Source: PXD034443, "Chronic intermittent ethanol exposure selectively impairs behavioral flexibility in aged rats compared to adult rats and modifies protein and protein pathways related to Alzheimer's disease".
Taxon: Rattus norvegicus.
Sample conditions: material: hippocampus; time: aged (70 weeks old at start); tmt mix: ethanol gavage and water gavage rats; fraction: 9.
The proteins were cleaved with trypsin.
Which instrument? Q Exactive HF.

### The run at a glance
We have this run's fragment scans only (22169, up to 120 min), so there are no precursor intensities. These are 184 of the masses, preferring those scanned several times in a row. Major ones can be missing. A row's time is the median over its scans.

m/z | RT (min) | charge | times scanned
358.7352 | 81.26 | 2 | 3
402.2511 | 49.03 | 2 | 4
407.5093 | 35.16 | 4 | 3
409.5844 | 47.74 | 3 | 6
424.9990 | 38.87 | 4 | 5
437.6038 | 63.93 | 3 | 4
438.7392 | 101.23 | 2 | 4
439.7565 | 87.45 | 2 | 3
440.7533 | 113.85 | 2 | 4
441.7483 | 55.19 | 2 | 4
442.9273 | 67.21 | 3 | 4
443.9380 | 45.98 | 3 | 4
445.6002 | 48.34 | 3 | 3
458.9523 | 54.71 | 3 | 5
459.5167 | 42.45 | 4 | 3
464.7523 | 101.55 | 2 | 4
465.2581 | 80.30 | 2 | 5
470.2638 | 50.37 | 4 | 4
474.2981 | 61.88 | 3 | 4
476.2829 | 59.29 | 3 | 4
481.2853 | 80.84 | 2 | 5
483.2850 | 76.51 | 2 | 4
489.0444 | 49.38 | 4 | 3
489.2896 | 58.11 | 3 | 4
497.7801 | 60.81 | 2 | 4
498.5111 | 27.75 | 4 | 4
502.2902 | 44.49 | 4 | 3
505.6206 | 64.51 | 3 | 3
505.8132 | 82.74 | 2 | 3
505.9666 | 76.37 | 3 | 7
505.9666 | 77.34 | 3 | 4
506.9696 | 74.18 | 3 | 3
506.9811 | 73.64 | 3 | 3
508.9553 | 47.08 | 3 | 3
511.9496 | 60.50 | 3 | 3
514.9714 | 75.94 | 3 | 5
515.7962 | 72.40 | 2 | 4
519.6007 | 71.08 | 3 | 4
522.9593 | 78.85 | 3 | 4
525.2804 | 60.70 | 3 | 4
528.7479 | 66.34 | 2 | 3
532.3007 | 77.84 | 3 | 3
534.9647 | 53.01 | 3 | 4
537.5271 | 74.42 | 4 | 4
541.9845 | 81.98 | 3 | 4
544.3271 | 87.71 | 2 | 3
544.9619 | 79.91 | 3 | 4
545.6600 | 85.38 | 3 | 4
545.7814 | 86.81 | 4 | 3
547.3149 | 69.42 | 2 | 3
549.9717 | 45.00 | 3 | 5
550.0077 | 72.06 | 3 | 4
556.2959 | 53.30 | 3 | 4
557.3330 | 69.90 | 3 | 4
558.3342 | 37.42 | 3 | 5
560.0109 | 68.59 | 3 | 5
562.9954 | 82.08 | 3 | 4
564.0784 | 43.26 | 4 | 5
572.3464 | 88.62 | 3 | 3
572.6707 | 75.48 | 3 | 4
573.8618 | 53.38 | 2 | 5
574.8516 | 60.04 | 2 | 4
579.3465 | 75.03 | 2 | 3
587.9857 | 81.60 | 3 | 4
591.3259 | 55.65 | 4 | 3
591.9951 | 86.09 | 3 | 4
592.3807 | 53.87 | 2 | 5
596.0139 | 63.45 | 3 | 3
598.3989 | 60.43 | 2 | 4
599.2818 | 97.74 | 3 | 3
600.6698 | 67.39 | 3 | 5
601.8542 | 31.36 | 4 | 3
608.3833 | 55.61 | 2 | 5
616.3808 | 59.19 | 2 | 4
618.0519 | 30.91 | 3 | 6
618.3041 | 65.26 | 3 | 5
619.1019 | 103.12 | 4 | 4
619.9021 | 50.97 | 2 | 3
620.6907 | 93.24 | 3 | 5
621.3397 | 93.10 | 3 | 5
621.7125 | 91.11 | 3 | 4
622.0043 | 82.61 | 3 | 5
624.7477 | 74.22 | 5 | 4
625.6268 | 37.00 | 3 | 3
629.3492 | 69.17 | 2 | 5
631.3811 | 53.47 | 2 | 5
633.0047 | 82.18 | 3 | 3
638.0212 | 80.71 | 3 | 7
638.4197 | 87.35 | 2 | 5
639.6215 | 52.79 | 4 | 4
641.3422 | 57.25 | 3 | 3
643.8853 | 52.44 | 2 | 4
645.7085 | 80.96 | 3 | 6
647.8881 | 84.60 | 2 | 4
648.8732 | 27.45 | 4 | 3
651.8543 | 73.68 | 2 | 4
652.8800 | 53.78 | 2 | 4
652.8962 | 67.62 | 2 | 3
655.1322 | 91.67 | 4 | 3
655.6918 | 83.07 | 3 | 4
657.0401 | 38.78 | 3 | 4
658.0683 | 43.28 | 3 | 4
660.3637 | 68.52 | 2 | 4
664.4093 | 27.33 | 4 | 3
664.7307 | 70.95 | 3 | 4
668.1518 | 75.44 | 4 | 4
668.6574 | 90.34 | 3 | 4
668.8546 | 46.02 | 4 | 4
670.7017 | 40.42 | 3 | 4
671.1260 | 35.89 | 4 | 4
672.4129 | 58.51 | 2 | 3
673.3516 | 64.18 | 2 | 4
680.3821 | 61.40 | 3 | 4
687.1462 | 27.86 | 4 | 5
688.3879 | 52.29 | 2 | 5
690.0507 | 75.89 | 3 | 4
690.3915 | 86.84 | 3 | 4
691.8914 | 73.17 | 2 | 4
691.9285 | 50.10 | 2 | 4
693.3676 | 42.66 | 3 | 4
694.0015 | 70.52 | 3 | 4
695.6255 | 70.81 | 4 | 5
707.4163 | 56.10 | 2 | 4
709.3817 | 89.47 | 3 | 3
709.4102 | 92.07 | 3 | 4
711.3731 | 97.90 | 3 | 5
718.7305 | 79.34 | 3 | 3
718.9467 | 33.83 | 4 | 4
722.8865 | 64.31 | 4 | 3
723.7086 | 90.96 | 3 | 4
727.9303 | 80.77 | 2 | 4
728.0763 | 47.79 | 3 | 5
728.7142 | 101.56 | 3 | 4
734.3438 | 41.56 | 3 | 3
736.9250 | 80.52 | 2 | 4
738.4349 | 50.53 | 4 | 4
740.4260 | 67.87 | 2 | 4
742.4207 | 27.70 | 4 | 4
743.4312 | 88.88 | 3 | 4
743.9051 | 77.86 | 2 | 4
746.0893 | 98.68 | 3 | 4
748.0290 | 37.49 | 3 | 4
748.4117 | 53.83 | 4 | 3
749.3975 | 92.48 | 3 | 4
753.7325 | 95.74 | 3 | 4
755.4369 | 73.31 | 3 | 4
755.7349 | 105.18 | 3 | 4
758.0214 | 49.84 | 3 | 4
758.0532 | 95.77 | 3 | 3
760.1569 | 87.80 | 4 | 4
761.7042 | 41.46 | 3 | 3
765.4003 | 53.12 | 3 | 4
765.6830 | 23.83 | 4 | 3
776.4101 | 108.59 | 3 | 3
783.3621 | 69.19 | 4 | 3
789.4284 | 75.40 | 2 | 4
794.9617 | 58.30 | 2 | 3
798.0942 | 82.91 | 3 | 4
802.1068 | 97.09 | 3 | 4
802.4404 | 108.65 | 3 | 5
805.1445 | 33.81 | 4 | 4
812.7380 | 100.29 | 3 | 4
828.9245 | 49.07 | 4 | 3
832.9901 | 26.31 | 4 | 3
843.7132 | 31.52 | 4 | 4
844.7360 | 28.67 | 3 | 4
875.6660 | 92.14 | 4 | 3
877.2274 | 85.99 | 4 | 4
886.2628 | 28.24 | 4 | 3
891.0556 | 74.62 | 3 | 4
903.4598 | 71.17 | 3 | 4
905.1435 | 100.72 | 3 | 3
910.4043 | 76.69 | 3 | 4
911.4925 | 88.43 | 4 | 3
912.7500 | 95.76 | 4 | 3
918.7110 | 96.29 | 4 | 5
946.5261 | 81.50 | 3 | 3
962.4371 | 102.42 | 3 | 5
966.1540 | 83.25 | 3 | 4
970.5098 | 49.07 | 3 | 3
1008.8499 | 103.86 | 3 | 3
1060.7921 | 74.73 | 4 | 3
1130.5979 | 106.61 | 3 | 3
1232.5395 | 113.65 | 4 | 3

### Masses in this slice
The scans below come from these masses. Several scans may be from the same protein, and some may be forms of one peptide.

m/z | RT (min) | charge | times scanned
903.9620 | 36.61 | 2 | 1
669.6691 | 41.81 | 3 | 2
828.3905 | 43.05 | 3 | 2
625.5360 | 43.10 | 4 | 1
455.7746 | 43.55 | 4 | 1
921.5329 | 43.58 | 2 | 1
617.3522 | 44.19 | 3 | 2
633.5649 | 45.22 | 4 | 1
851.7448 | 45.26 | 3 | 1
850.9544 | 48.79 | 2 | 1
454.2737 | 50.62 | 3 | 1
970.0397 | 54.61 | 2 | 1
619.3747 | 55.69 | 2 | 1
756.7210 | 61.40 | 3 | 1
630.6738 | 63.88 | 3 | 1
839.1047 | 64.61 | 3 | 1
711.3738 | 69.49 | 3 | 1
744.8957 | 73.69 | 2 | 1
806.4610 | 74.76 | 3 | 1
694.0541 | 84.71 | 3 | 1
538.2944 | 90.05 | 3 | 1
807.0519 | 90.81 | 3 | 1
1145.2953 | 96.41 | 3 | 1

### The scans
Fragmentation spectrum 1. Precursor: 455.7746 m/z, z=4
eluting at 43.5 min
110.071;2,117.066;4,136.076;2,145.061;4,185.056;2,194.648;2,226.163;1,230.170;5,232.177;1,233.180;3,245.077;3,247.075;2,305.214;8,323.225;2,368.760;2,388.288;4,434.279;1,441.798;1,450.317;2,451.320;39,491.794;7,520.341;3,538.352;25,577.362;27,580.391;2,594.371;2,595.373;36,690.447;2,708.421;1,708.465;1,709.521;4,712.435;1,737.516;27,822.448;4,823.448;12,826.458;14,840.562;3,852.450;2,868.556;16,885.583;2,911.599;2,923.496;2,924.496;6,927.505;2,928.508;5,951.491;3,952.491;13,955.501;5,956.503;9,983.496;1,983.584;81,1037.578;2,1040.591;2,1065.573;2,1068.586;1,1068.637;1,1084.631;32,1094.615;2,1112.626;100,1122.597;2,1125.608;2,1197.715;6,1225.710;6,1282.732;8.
Candidate: [TMTpro]-K[TMTpro]MDELGSK[TMTpro]
Confidence: 99%
Other contenders: nothing close
From: Claudin-11 (Cldn11, Q99P82)
Fragment matches: 1112.63 [b4], 983.58 [b3], 451.32 [y1], 595.37 [y3], 1084.63 [a4], 737.52 [b1], 577.36 [y3-H2O], 538.35 [y2], 868.56 [b2], 305.21 [intact tag], 1282.73 [b6], 1225.71 [b5], 1197.72 [a5], 709.52 [a1], 145.06 [internal GS], 117.07 [internal GS-CO], 520.34 [y2-H2O], 245.08 [internal DE], 840.56 [a2], 690.45 [y4-H2O], 1094.62 [b4-H2O], 247.08 [internal MD], 226.16 [y1(2+)]

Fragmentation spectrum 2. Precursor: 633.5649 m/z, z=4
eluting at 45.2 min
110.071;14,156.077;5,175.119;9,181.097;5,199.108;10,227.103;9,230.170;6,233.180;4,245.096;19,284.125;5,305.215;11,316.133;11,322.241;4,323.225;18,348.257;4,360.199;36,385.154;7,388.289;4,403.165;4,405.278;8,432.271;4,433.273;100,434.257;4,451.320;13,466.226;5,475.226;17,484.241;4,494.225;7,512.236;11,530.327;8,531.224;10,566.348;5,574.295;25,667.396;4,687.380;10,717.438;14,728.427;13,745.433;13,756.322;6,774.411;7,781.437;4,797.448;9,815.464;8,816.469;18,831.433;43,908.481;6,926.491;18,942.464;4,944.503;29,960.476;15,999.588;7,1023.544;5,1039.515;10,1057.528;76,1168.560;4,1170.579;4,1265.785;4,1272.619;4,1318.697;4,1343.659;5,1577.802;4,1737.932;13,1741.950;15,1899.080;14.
Candidate: [TMTpro]-QPPTSEPM[Oxidation]ASQPEGSLVDGQR
Confidence: 99%
Other contenders: nothing close
From: Spectrin beta chain, non-erythrocytic 2 (Sptbn2, Q9QWN8)
Fragment matches: 433.27 [b1], 1057.53 [y10], 831.43 [y8], 360.20 [y3], 944.50 [b6], 574.30 [y5], 245.10 [internal PM[Oxidation]], 926.49 [b6-H2O], 475.23 [y4], 960.48 [y9], 728.43 [b4], 512.24 [internal PPTSE], 316.13 [internal PM[Oxidation]A], 305.22 [intact tag], 531.22 [internal PM[Oxidation]ASQ], 687.38 [y6], 1039.52 [y10-H2O], 199.11 [internal PT], 227.10 [internal EP], 175.12 [y1], 797.45 [b5-H2O], 815.46 [b5], 405.28 [a1], 530.33 [b2], 774.41 [y7], 181.10 [internal PT-H2O], 1023.54 [b7-H2O], 1343.66 [y13], 284.13 [internal PEG], 403.17 [internal PM[Oxidation]AS], 1272.62 [y12], 484.24 [internal PEGSL], 1170.58 [b8-H2O], 1168.56 [y11-NH3], 942.46 [y9-H2O]

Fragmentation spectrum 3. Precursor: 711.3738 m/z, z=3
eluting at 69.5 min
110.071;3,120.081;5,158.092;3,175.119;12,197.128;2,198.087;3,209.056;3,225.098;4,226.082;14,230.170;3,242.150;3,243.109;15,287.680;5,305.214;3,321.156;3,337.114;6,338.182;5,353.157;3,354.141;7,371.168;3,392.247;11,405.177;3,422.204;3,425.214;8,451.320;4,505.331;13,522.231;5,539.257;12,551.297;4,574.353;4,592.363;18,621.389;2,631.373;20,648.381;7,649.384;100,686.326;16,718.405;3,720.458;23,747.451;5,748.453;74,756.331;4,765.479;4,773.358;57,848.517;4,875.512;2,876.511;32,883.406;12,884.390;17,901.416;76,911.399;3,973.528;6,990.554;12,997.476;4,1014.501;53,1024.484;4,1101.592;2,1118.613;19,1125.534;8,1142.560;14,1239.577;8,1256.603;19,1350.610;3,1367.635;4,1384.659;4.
Candidate: [TMTpro]-SLSGVQNQLQSFNSYR
Confidence: 99%
Other contenders: nothing close
From: Spectrin beta chain, non-erythrocytic 2 (Sptbn2, Q9QWN8)
Fragment matches: 649.38 [b4], 901.42 [y7], 748.45 [b5], 773.36 [y6], 1014.50 [y8], 876.51 [b6], 720.46 [a5], 631.37 [b4-H2O], 1118.61 [b8], 1256.60 [y10], 592.36 [b3], 884.39 [y7-NH3], 686.33 [y5], 243.11 [internal QN], 1142.56 [y9], 505.33 [b2], 990.55 [b7], 539.26 [y4], 175.12 [y1], 883.41 [y7-H2O], 392.25 [b1], 425.21 [y3], 1239.58 [y10-NH3], 1125.53 [y9-NH3], 973.53 [b7-NH3], 338.18 [y2], 120.08 [immonium F], 522.23 [y4-NH3], 1367.64 [y11-NH3], 848.52 [a6], 574.35 [b3-H2O], 1384.66 [y11], 997.48 [y8-NH3], 756.33 [y6-NH3], 321.16 [y2-NH3], 371.17 [internal QNQ], 305.21 [intact tag], 158.09 [y1-NH3], 242.15 [internal QL], 621.39 [a4], 1101.59 [b8-NH3]

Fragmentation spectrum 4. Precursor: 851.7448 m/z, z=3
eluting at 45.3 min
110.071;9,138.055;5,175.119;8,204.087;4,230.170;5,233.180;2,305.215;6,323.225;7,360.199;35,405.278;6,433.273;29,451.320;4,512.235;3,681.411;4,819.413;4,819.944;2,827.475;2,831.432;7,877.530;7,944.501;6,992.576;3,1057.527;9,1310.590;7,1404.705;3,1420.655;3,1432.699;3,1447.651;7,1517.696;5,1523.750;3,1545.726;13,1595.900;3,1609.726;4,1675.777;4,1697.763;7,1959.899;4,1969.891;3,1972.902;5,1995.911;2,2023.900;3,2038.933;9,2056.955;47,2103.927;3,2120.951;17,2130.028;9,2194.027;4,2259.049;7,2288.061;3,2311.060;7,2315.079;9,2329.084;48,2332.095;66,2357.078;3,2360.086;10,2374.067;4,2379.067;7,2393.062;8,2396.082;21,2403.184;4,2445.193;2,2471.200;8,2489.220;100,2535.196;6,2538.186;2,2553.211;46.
Candidate: no reliable match

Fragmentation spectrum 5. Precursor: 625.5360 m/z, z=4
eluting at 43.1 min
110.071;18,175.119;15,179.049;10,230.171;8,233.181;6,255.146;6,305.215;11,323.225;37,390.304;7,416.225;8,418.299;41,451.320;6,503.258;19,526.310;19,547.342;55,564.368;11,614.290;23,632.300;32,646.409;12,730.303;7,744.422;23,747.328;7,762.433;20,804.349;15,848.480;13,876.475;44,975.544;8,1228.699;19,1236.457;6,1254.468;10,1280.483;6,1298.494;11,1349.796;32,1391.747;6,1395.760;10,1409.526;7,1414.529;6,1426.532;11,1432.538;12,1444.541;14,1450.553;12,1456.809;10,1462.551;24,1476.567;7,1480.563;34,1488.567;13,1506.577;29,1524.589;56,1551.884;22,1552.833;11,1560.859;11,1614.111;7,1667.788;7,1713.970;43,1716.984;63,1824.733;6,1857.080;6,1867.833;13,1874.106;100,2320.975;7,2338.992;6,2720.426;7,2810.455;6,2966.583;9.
Candidate: [TMTpro]-LEQSNVPEGPGSGTGDESSGPR and a calcium ion in place of two protons (+37.947 Da), position not fixed by the fragments
Confidence: 90%
Other contenders: nothing close
From: Spectrin beta chain, non-erythrocytic 2 (Sptbn2, Q9QWN8)
Fragment matches: 1524.59 [y16], 547.34 [b2], 876.48 [b5], 418.30 [b1], 632.30 [y6], 1506.58 [y16-H2O], 614.29 [y6-H2O], 744.42 [b4-H2O], 762.43 [b4], 503.26 [y5], 175.12 [y1], 804.35 [y8], 1867.83 [b16], 848.48 [a5], 305.22 [intact tag], 975.54 [b6], 416.23 [y4], 390.30 [a1], 747.33 [y7], 730.30 [y7-NH3], 1409.53 [y15-H2O], 255.15 [y2-NH3], 1824.73 [y19]

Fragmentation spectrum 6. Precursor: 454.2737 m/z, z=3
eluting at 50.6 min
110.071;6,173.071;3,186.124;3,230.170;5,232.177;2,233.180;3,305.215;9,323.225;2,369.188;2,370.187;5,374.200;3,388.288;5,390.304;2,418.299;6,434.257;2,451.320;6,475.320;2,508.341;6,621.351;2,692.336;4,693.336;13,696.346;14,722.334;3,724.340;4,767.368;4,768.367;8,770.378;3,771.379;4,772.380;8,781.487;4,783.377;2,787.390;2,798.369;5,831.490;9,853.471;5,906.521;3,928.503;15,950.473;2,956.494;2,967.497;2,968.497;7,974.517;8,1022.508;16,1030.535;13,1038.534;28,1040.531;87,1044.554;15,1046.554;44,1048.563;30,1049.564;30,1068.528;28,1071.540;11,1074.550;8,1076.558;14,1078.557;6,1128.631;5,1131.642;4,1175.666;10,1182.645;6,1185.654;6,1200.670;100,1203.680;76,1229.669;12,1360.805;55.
Candidate: [TMTpro]-LGLQDGK[TMTpro] + a sodium ion in place of a proton (+21.982 Da) (site open)
Confidence: 40%
Other contenders: nothing close
From: Spectrin beta chain, non-erythrocytic 2 (Sptbn2, Q9QWN8), if the peptide is right
Fragment matches: 1360.81 [parent], 305.22 [intact tag], 451.32 [y1], 508.34 [y2], 418.30 [b1], 853.47 [b5], 475.32 [b2], 390.30 [a1]

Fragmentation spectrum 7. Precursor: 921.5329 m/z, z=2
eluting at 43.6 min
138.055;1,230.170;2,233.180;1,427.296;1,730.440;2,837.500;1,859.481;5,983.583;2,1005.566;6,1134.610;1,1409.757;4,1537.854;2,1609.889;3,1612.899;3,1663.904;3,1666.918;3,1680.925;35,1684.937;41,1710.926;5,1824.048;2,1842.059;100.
Candidate: [TMTpro]-K[TMTpro]MDELGSK[TMTpro], carrying a sodium ion in place of a proton (+21.982 Da) at an undetermined site
Confidence: 40%
Other contenders: nothing close
From: Claudin-11 (Cldn11, Q99P82), if the peptide is right
Fragment matches: 1842.06 [parent], 859.48 [y5], 983.58 [b3], 1134.61 [b4]

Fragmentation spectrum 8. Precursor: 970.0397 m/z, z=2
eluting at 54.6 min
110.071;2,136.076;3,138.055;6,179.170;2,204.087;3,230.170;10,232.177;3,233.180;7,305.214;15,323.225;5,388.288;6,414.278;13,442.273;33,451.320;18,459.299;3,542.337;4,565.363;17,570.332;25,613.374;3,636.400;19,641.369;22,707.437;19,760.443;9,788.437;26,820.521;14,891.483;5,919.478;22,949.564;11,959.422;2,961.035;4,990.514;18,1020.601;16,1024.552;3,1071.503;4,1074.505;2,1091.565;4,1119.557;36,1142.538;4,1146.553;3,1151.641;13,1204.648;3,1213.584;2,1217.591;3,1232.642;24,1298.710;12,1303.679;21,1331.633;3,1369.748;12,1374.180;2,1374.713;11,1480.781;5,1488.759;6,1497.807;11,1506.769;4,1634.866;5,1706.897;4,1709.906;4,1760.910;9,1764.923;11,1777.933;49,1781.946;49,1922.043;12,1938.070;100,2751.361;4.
Candidate: [TMTpro]-HQAFMAELAANK[TMTpro]
Confidence: 99%
Other contenders: nothing close
From: Spectrin beta chain, non-erythrocytic 2 (Sptbn2, Q9QWN8)
Fragment matches: 1119.56 [b7], 442.27 [b1], 788.44 [b4], 570.33 [b2], 1232.64 [b8], 919.48 [b5], 641.37 [b3], 1303.68 [b9], 636.40 [y3], 707.44 [y4], 451.32 [y1], 990.51 [b6], 565.36 [y2], 1020.60 [y7], 305.21 [intact tag], 820.52 [y5], 414.28 [a1], 1151.64 [y8], 1369.75 [y10], 1298.71 [y9], 1374.71 [b10], 949.56 [y6], 1497.81 [y11], 760.44 [a4], 1488.76 [b11], 891.48 [a5], 1480.78 [y11-NH3], 961.04 [parent-H2O(2+)], 1091.57 [a7], 542.34 [a2], 1204.65 [a8], 613.37 [a3], 110.07 [immonium H]

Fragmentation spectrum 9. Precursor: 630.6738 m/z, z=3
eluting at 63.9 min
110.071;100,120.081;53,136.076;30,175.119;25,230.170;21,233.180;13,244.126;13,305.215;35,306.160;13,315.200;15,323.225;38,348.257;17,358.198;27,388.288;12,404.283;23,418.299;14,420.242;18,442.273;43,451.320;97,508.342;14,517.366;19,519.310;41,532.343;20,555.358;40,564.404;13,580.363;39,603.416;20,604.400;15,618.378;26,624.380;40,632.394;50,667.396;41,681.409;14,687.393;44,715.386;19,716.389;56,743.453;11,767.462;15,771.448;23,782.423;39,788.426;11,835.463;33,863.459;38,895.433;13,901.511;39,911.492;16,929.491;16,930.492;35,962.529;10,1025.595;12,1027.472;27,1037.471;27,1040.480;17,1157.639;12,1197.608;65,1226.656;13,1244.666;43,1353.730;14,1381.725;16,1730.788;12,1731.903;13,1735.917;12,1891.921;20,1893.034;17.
Candidate: [TMTpro]-HLC[Carbamidomethyl]FVFDSEK[TMTpro]
Confidence: 99%
Other contenders: nothing close
From: PTB domain-containing engulfment adapter protein 1 (Gulp1, Q5PQS4)
Fragment matches: 110.07 [immonium H], 451.32 [y1], 120.08 [immonium F], 687.39 [a3], 442.27 [b1], 667.40 [y3], 555.36 [b2], 782.42 [y4], 580.36 [y2], 305.22 [intact tag], 358.20 [b3(2+)], 715.39 [b3], 929.49 [y5]

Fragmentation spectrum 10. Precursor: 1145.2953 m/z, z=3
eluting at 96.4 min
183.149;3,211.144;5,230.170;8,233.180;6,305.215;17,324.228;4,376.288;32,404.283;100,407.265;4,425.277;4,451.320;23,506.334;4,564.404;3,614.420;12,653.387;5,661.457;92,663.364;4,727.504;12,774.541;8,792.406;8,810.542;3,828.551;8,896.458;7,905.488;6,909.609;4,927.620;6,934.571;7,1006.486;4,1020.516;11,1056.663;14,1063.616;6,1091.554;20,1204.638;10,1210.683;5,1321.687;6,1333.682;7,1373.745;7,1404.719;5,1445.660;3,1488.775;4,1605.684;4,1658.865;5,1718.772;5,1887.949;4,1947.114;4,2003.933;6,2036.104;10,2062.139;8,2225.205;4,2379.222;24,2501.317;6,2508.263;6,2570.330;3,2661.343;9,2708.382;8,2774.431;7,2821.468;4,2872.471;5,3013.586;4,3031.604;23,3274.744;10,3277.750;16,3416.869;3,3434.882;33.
Candidate: none found

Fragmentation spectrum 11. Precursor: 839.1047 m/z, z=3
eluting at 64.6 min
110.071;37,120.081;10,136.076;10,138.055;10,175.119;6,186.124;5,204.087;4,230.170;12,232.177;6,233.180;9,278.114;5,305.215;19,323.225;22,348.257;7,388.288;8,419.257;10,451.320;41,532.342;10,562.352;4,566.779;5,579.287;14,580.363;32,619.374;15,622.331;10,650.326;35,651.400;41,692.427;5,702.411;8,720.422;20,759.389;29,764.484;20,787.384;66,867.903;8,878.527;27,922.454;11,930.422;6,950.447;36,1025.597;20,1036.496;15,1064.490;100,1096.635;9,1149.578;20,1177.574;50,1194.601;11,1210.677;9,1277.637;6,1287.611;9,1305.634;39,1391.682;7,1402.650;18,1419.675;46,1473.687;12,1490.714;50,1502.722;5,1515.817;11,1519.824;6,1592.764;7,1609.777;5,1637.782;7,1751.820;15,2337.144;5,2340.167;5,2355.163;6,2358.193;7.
Candidate: [TMTpro]-C[Carbamidomethyl]NAHYNLQNAFNLAEK[TMTpro]
Confidence: 99%
Other contenders: nothing close
From: Spectrin beta chain, non-erythrocytic 2 (Sptbn2, Q9QWN8)
Fragment matches: 1064.49 [b6], 787.38 [b4], 1490.71 [b10], 1177.57 [b7], 1419.68 [b9], 651.40 [y3], 451.32 [y1], 1305.63 [b8], 110.07 [immonium H], 950.45 [b5], 650.33 [b3], 580.36 [y2], 759.39 [a4], 878.53 [y5], 764.48 [y4], 1025.60 [y6], 1149.58 [a7], 305.22 [intact tag], 1402.65 [b9-NH3], 1751.82 [b12], 1036.50 [a6], 579.29 [b2], 1473.69 [b10-NH3], 922.45 [a5], 120.08 [immonium F], 136.08 [immonium Y], 622.33 [a3], 1210.68 [y8], 1096.64 [y7], 867.90 [b12-NH3(2+)], 1637.78 [b11], 1391.68 [a9], 1277.64 [a8], 278.11 [internal YN], 1609.78 [a11], 562.35 [y2-H2O]

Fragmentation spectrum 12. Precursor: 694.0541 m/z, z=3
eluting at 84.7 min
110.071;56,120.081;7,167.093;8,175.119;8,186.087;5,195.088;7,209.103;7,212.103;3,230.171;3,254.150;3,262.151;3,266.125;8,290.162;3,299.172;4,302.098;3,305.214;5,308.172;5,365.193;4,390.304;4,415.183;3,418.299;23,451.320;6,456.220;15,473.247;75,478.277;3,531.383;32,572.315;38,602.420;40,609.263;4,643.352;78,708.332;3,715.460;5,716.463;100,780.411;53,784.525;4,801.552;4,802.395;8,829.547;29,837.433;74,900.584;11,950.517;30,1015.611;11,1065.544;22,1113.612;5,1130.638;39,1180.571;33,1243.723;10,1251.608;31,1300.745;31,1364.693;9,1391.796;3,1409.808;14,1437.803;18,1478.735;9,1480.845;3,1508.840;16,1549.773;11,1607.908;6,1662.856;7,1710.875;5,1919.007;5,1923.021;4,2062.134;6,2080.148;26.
Candidate: [TMTpro]-LLANLADDLGHAVPNSR
Confidence: 99%
Other contenders: nothing close
From: Large ribosomal subunit protein mL50 (ENSRNOG00000068816, A0A8I6AF38)
Fragment matches: 716.46 [b4], 643.35 [y6], 473.25 [y4], 837.43 [y8], 110.07 [immonium H], 780.41 [y7], 602.42 [b3], 1130.64 [b8], 572.32 [y5], 1180.57 [y11], 531.38 [b2], 1300.75 [b10], 1251.61 [y12], 950.52 [y9], 829.55 [b5], 2080.15 [parent], 418.30 [b1], 1065.54 [y10], 1437.80 [b11], 1508.84 [b12], 456.22 [y4-NH3], 1409.81 [a11], 900.58 [b6], 1549.77 [y15], 1015.61 [b7], 1243.72 [b9], 1478.74 [y14], 1364.69 [y13], 266.13 [internal GHA], 175.12 [y1], 167.09 [internal GH-CO], 195.09 [internal GH], 209.10 [internal HA], 1662.86 [y16], 1607.91 [b13], 308.17 [internal LGH], 305.21 [intact tag], 1113.61 [b8-NH3], 186.09 [internal AN], 390.30 [a1], 299.17 [internal LAN], 365.19 [internal GHAV], 801.55 [a5], 302.10 [internal ADD], 212.10 [internal PN], 1480.85 [a12], 262.15 [y2], 415.18 [internal LADD]

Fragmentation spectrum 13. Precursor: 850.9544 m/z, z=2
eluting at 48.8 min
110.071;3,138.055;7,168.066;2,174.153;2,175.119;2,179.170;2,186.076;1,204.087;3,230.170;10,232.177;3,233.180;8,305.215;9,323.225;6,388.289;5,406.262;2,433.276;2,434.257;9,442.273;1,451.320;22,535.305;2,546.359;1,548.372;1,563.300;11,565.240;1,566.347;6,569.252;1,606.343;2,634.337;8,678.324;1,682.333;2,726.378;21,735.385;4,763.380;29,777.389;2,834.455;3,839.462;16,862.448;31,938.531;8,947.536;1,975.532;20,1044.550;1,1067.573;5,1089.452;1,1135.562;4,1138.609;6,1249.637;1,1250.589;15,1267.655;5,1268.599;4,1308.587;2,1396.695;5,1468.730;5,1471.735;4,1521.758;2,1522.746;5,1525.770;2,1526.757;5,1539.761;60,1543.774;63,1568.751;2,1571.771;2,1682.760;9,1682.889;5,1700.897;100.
Candidate: [TMTpro]-EEAEVIC[Carbamidomethyl]DK[TMTpro]
Confidence: 99%
Other contenders: nothing close
From: N-acylneuraminate-9-phosphatase (Nanp, Q5M969)
Fragment matches: 1700.90 [parent], 862.45 [b5], 763.38 [b4], 451.32 [y1], 726.38 [y3], 975.53 [b6], 839.46 [y4], 1250.59 [b8], 563.30 [b2], 305.22 [intact tag], 434.26 [b1], 938.53 [y5], 634.34 [b3], 1138.61 [y7], 566.35 [y2], 1267.66 [y8], 1067.57 [y6], 735.39 [a4], 1135.56 [b7], 834.46 [a5], 406.26 [a1], 535.31 [a2], 606.34 [a3], 1249.64 [y8-H2O], 947.54 [a6]

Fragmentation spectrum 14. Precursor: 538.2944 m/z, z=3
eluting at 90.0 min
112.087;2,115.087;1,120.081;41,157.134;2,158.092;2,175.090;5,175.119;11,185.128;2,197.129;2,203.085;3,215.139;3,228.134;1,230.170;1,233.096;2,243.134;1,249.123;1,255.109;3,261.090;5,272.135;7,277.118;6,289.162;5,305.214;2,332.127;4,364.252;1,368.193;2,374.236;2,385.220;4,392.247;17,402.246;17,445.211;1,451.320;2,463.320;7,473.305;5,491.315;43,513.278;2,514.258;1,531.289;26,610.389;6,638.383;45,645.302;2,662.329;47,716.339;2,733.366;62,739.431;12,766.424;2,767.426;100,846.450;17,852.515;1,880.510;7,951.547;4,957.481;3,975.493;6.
Candidate: [TMTpro]-SVFEIAMELNR
Confidence: 99%
Other contenders: nothing close
From: Dihydrolipoamide acetyltransferase component of pyruvate dehydrogenase complex (Dbt, F7EMY8)
Fragment matches: 767.43 [b4], 733.37 [y6], 662.33 [y5], 638.38 [b3], 491.32 [b2], 120.08 [immonium F], 531.29 [y4], 846.45 [y7], 392.25 [b1], 402.25 [y3], 739.43 [a4], 175.12 [y1], 880.51 [b5], 272.14 [y2-NH3], 463.32 [a2], 975.49 [y8], 610.39 [a3], 277.12 [internal FE], 175.09 [internal AM-CO], 473.31 [b2-H2O], 289.16 [y2], 261.09 [internal ME], 385.22 [y3-NH3], 332.13 [internal AME], 951.55 [b6], 215.14 [internal EI-CO], 203.09 [internal AM], 957.48 [y8-H2O], 645.30 [y5-NH3], 513.28 [y4-H2O], 158.09 [y1-NH3], 716.34 [y6-NH3], 233.10 [internal ME-CO], 305.21 [intact tag], 185.13 [internal IA], 157.13 [internal IA-CO], 112.09 [immonium R-NH3], 364.25 [a1], 514.26 [y4-NH3], 852.52 [a5], 243.13 [internal EI], 445.21 [internal EIAM], 228.13 [internal LN], 249.12 [internal FE-CO]

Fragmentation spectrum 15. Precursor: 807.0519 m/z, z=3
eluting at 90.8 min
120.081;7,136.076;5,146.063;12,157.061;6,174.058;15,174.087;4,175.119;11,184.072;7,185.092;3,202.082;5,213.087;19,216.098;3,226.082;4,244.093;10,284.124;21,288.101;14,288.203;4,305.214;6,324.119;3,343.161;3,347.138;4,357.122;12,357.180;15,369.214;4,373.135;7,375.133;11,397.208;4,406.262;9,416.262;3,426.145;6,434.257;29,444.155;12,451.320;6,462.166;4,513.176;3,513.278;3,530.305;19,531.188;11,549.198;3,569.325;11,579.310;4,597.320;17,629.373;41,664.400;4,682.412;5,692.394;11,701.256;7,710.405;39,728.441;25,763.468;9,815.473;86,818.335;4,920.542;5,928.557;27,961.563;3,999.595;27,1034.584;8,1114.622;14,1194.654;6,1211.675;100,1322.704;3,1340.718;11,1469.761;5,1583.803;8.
Candidate: [Acetyl]-MNSSSSTVNEEPDALSVVNQLR
Confidence: 99%
Other contenders: nothing close
From: Armadillo repeat-containing protein 1 (Armc1, A0A9K3Y717)
Fragment matches: 1211.68 [y11], 815.47 [y7], 629.37 [y5], 928.56 [y8], 999.60 [y9], 728.44 [y6], 284.12 [internal PDA], 213.09 [internal PD], 530.31 [y4], 174.06 [b1], 1114.62 [y10], 288.10 [b2], 146.06 [a1], 357.12 [b3-H2O], 444.16 [b4-H2O], 375.13 [b3], 175.12 [y1], 531.19 [b5-H2O], 1340.72 [y12], 244.09 [internal NE], 1583.80 [y14], 373.14 [internal NEE], 184.07 [internal NS-H2O], 1194.65 [y11-NH3], 202.08 [internal NS], 1469.76 [y13], 818.34 [b8-H2O], 226.08 [internal NE-H2O], 397.21 [internal PDAL], 347.14 [a3], 288.20 [y2], 462.17 [b4], 174.09 [internal NS-CO], 513.28 [y4-NH3], 416.26 [y3], 216.10 [internal NE-CO], 1322.70 [y12-H2O], 343.16 [internal VNE], 185.09 [internal PD-CO], 549.20 [b5]

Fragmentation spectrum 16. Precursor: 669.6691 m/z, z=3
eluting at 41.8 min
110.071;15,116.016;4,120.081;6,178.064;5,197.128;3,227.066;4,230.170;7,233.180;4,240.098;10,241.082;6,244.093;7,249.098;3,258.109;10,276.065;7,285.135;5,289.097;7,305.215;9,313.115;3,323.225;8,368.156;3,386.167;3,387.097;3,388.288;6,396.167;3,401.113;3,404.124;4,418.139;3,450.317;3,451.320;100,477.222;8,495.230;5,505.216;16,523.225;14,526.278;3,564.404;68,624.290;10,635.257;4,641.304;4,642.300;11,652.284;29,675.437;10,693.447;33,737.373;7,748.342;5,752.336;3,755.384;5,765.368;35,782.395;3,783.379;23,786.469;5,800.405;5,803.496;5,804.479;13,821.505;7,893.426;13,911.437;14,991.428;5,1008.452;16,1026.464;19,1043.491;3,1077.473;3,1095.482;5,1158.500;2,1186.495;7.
Candidate: EQQHFLQDC[Carbamidomethyl]QELK[TMTpro]
Confidence: 99%
Other contenders: nothing close
From: Spectrin beta chain, non-erythrocytic 2 (Sptbn2, Q9QWN8)
Fragment matches: 451.32 [y1], 564.40 [y2], 765.37 [b6-H2O], 693.45 [y3], 652.28 [b5-H2O], 783.38 [b6], 1026.46 [b8], 1008.45 [b8-H2O], 505.22 [b4-H2O], 110.07 [immonium H], 911.44 [b7], 523.23 [b4], 893.43 [b7-H2O], 804.48 [y4-NH3], 675.44 [y3-H2O], 258.11 [b2], 240.10 [b2-H2O], 305.22 [intact tag], 821.51 [y4], 276.07 [internal DC[Carbamidomethyl]], 289.10 [internal C[Carbamidomethyl]Q], 244.09 [internal QD], 1186.50 [b9], 241.08 [b2-NH3], 120.08 [immonium F], 755.38 [a6], 803.50 [y4-H2O], 495.23 [a4], 285.14 [internal HF], 404.12 [internal QDC[Carbamidomethyl]], 526.28 [internal QHFL], 368.16 [b3-H2O], 386.17 [b3], 418.14 [internal C[Carbamidomethyl]QE], 1158.50 [a9]

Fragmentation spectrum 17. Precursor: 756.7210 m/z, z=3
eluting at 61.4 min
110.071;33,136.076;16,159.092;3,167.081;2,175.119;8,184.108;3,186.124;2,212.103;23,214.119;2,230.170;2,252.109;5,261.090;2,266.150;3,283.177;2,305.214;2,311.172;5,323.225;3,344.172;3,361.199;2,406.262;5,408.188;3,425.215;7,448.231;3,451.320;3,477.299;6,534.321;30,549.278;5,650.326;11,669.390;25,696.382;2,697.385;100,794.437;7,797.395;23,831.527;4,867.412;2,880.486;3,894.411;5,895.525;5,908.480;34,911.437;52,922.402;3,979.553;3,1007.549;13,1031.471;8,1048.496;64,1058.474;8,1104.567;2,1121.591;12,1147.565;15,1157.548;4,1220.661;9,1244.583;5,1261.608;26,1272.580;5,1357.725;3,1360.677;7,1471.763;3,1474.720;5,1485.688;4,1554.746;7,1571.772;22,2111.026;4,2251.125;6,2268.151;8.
Candidate: [TMTpro]-TAGYPNVNVHNFTTSWR
Confidence: 99%
Other contenders: nothing close
From: Spectrin beta chain, non-erythrocytic 2 (Sptbn2, Q9QWN8)
Fragment matches: 697.39 [b4], 1048.50 [y8], 911.44 [y7], 908.48 [b6], 110.07 [immonium H], 534.32 [b3], 1261.61 [y10], 669.39 [a4], 797.40 [y6], 212.10 [internal PN], 1571.77 [y13], 136.08 [immonium Y], 1147.57 [y9], 1007.55 [b7], 1121.59 [b8], 650.33 [y5], 1220.66 [b9], 2268.15 [parent], 175.12 [y1], 1031.47 [y8-NH3], 1554.75 [y13-NH3], 425.22 [internal PNVN], 794.44 [b5], 1360.68 [y11], 477.30 [b2], 406.26 [b1], 894.41 [y7-NH3], 311.17 [internal PNV], 252.11 [internal HN], 1474.72 [y12], 1244.58 [y10-NH3], 549.28 [y4], 184.11 [internal PN-CO], 1357.73 [b10], 159.09 [immonium W], 979.55 [a7], 1471.76 [b11], 448.23 [y3], 880.49 [a6], 344.17 [y2-NH3], 1104.57 [b8-NH3], 361.20 [y2], 214.12 [internal NV], 305.21 [intact tag], 186.12 [internal NV-CO]

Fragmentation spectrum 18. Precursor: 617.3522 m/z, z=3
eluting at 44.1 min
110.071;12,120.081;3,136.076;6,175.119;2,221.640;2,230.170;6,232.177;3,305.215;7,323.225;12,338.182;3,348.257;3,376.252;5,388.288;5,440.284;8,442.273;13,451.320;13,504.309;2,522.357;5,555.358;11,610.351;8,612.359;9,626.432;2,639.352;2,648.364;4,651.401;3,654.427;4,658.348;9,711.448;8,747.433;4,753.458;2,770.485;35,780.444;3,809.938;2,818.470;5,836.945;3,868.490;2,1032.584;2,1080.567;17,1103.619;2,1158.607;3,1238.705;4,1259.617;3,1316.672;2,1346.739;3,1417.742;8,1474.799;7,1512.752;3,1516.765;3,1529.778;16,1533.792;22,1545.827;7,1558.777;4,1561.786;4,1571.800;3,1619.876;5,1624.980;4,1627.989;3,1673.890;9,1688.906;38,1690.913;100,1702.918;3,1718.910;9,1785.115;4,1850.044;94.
Candidate: [TMTpro]-AQGSVAFDYRK[TMTpro]
Confidence: 99%
Other contenders: nothing close
From: Spectrin beta chain, non-erythrocytic 2 (Sptbn2, Q9QWN8)
Fragment matches: 1850.04 [parent], 770.49 [y3], 1080.57 [b8], 451.32 [y1], 305.22 [intact tag], 1474.80 [y10], 136.08 [immonium Y], 376.25 [b1], 818.47 [b6], 648.36 [b4], 747.43 [b5], 348.26 [a1], 1346.74 [y9], 120.08 [immonium F], 753.46 [y3-NH3], 504.31 [b2], 1103.62 [y6], 1032.58 [y5], 868.49 [y4-NH3]

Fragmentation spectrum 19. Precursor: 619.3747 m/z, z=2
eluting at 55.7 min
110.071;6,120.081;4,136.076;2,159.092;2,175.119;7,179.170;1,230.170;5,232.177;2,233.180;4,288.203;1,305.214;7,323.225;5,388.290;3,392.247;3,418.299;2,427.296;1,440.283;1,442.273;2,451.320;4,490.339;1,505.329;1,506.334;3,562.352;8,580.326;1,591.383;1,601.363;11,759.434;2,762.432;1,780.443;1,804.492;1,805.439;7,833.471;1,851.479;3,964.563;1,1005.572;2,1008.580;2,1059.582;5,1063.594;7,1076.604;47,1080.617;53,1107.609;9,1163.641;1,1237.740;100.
Candidate: [TMTpro]-STSLSALVR
Confidence: 90%
Other contenders: nothing close
From: DENN domain containing 4C (Dennd4c, A0ABK0L1E9)
Fragment matches: 1237.74 [parent], 305.21 [intact tag], 175.12 [y1], 851.48 [b6], 392.25 [b1], 780.44 [b5], 964.56 [b7], 762.43 [b5-H2O], 580.33 [b3], 833.47 [b6-H2O]

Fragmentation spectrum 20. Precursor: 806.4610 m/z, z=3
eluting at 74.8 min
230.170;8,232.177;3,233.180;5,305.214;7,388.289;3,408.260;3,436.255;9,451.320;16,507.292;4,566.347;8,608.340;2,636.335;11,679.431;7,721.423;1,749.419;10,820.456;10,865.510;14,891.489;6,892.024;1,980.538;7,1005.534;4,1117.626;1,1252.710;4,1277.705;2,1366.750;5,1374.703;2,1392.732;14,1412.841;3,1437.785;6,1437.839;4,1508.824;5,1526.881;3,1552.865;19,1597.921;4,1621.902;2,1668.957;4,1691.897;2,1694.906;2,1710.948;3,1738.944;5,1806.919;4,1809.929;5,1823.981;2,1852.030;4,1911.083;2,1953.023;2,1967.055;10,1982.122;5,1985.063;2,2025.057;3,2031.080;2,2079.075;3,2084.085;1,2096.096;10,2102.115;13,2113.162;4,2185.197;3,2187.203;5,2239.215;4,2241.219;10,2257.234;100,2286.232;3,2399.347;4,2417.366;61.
Candidate: [TMTpro]-MAELAANK[TMTpro]DWLDK[TMTpro]
Confidence: 99%
Other contenders: nothing close
From: Spectrin beta chain, non-erythrocytic 2 (Sptbn2, Q9QWN8)
Fragment matches: 2417.37 [parent], 1552.87 [b9], 451.32 [y1], 865.51 [y4], 636.34 [b3], 1967.06 [b12], 749.42 [b4], 820.46 [b5], 436.26 [b1], 566.35 [y2], 305.21 [intact tag], 980.54 [y5], 679.43 [y3], 891.49 [b6], 1738.94 [b10], 1982.12 [y12], 1597.92 [y8], 1668.96 [y9], 507.29 [b2], 1852.03 [b11], 1005.53 [b7], 1437.84 [b8], 1526.88 [y7], 1710.95 [a10], 1412.84 [y6], 408.26 [a1], 1911.08 [y11], 608.34 [a3], 721.42 [a4]

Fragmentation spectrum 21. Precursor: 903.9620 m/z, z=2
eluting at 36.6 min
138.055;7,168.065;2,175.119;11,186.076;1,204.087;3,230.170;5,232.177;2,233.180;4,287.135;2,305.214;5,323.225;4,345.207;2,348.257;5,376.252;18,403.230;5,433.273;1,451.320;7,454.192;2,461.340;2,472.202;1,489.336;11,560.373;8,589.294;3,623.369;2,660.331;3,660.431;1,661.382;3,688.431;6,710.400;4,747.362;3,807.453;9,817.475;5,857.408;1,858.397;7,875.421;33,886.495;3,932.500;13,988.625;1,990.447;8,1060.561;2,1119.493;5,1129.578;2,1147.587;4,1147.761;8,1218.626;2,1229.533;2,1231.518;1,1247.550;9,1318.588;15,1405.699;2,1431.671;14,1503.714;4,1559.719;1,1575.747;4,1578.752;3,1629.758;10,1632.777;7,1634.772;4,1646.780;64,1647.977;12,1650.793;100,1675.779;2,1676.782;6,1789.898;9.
Candidate: [TMTpro]-ALAQEDQSAGEVER
Confidence: 99%
Other contenders: nothing close
From: Spectrin beta chain, non-erythrocytic 2 (Sptbn2, Q9QWN8)
Fragment matches: 875.42 [y8], 376.25 [b1], 1318.59 [y12], 1431.67 [y13], 932.50 [b6], 489.34 [b2], 175.12 [y1], 1247.55 [y11], 560.37 [b3], 990.45 [y9], 858.40 [y8-NH3], 688.43 [b4], 348.26 [a1], 305.21 [intact tag], 1119.49 [y10], 403.23 [y3], 817.48 [b5], 1147.59 [b8], 747.36 [y7], 589.29 [y5], 660.33 [y6], 1060.56 [b7], 1218.63 [b9], 1229.53 [y11-H2O], 1129.58 [b8-H2O], 287.14 [y2-NH3], 461.34 [a2], 857.41 [y8-H2O], 660.43 [a4]

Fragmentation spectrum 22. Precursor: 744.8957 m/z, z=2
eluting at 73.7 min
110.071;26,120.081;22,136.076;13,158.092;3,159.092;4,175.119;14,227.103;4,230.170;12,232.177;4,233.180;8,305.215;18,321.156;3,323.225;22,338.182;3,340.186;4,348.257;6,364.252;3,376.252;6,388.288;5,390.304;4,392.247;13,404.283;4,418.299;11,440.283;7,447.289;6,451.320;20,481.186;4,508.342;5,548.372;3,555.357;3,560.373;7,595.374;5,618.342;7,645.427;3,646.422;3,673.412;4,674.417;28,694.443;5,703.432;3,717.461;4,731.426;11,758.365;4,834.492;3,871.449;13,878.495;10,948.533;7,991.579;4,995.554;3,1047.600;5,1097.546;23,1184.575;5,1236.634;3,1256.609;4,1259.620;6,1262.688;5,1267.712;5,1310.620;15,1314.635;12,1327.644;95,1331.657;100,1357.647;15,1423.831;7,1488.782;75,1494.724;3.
Candidate: [TMTpro]-SPELFLC[Carbamidomethyl]YR
Confidence: 99%
Other contenders: nothing close
From: DENN domain containing 4C (Dennd4c, A0ABK0L1E9)
Fragment matches: 1488.78 [parent], 1097.55 [y8], 120.08 [immonium F], 305.22 [intact tag], 175.12 [y1], 871.45 [y6], 392.25 [b1], 136.08 [immonium Y], 731.43 [b4], 878.50 [b5], 618.34 [b3], 991.58 [b6], 758.37 [y5], 481.19 [y3-NH3], 364.25 [a1], 703.43 [a4], 158.09 [y1-NH3], 338.18 [y2], 321.16 [y2-NH3]

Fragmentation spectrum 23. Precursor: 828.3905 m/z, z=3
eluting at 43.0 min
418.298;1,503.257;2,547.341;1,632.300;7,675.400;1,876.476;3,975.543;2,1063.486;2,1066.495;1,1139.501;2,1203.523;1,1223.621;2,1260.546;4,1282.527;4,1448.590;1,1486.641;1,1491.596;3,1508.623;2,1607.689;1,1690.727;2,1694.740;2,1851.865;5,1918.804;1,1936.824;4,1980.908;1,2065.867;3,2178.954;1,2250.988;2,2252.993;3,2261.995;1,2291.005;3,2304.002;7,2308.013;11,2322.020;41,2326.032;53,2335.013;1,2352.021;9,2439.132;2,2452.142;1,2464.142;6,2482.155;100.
Candidate: [TMTpro]-LEQSNVPEGPGSGTGDESSGPR and a sodium ion in place of a proton (+21.982 Da), position not fixed by the fragments
Confidence: 40%
Other contenders: nothing close
From: Spectrin beta chain, non-erythrocytic 2 (Sptbn2, Q9QWN8), if the peptide is right
Fragment matches: 632.30 [y6], 1851.87 [b16], 1260.55 [y14], 1936.82 [y20], 2065.87 [y21], 876.48 [b5], 1491.60 [y16-NH3], 503.26 [y5], 975.54 [b6], 1223.62 [b8], 1508.62 [y16], 1918.80 [y20-H2O], 547.34 [b2], 418.30 [b1], 1980.91 [b17], 1607.69 [y17], 675.40 [b3], 1203.52 [y13]

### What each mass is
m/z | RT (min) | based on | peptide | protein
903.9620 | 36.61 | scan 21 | [TMTpro]-ALAQEDQSAGEVER | Sptbn2
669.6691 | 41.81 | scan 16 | EQQHFLQDC[Carbamidomethyl]QELK[TMTpro] | Sptbn2
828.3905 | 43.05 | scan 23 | [TMTpro]-LEQSNVPEGPGSGTGDESSGPR with a sodium ion in place of a proton (+21.982 Da) (unlocalised) (only a guess) | Sptbn2, if the peptide is right
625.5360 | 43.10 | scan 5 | [TMTpro]-LEQSNVPEGPGSGTGDESSGPR + a calcium ion in place of two protons (+37.947 Da) (site open) | Sptbn2
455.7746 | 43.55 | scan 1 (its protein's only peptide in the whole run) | [TMTpro]-K[TMTpro]MDELGSK[TMTpro] | Cldn11 (rests on one peptide)
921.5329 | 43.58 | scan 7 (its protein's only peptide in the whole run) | [TMTpro]-K[TMTpro]MDELGSK[TMTpro], carrying a sodium ion in place of a proton (+21.982 Da) at an undetermined site (only a guess) | Cldn11, if the peptide is right (rests on one peptide)
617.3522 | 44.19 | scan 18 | [TMTpro]-AQGSVAFDYRK[TMTpro] | Sptbn2
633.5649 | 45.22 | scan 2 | [TMTpro]-QPPTSEPM[Oxidation]ASQPEGSLVDGQR | Sptbn2
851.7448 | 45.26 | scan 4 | unlabelled | -
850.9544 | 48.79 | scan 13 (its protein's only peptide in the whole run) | [TMTpro]-EEAEVIC[Carbamidomethyl]DK[TMTpro] | Nanp (rests on one peptide)
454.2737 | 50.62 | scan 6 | [TMTpro]-LGLQDGK[TMTpro] and a sodium ion in place of a proton (+21.982 Da), position not fixed by the fragments (only a guess) | Sptbn2, if the peptide is right
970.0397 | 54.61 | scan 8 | [TMTpro]-HQAFMAELAANK[TMTpro] | Sptbn2
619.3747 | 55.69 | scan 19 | [TMTpro]-STSLSALVR | Dennd4c
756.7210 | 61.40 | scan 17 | [TMTpro]-TAGYPNVNVHNFTTSWR | Sptbn2
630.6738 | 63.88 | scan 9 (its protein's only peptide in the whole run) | [TMTpro]-HLC[Carbamidomethyl]FVFDSEK[TMTpro] | Gulp1 (rests on one peptide)
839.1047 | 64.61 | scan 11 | [TMTpro]-C[Carbamidomethyl]NAHYNLQNAFNLAEK[TMTpro] | Sptbn2
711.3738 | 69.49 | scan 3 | [TMTpro]-SLSGVQNQLQSFNSYR | Sptbn2
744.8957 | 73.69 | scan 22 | [TMTpro]-SPELFLC[Carbamidomethyl]YR | Dennd4c
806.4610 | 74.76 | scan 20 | [TMTpro]-MAELAANK[TMTpro]DWLDK[TMTpro] | Sptbn2
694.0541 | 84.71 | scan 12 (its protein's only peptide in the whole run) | [TMTpro]-LLANLADDLGHAVPNSR | Large ribosomal subunit protein mL50 (A0A8I6AF38) (rests on one peptide)
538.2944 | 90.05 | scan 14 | [TMTpro]-SVFEIAMELNR | Dbt
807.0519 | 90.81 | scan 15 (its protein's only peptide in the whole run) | [Acetyl]-MNSSSSTVNEEPDALSVVNQLR | Armc1 (rests on one peptide)
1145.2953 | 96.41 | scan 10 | unlabelled | -

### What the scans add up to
- Scans 2, 3, 5, 8, 11, 16, 17, 18, 20 and 21: 10 peptides of Spectrin beta chain, non-erythrocytic 2 (Sptbn2, Q9QWN8). These scans cover residues 190-206, 231-246, 336-351, 1279-1291, 1319-1335, 1448-1461, 2097-2117, 2158-2179 and 2281-2291 of its 2388 residues. Scans 6 and 23 may belong here too.
- Scans 19 and 22: 2 peptides of DENN domain containing 4C (Dennd4c, A0ABK0L1E9). These scans cover residues 83-91 and 1365-1373 of its 1951 residues.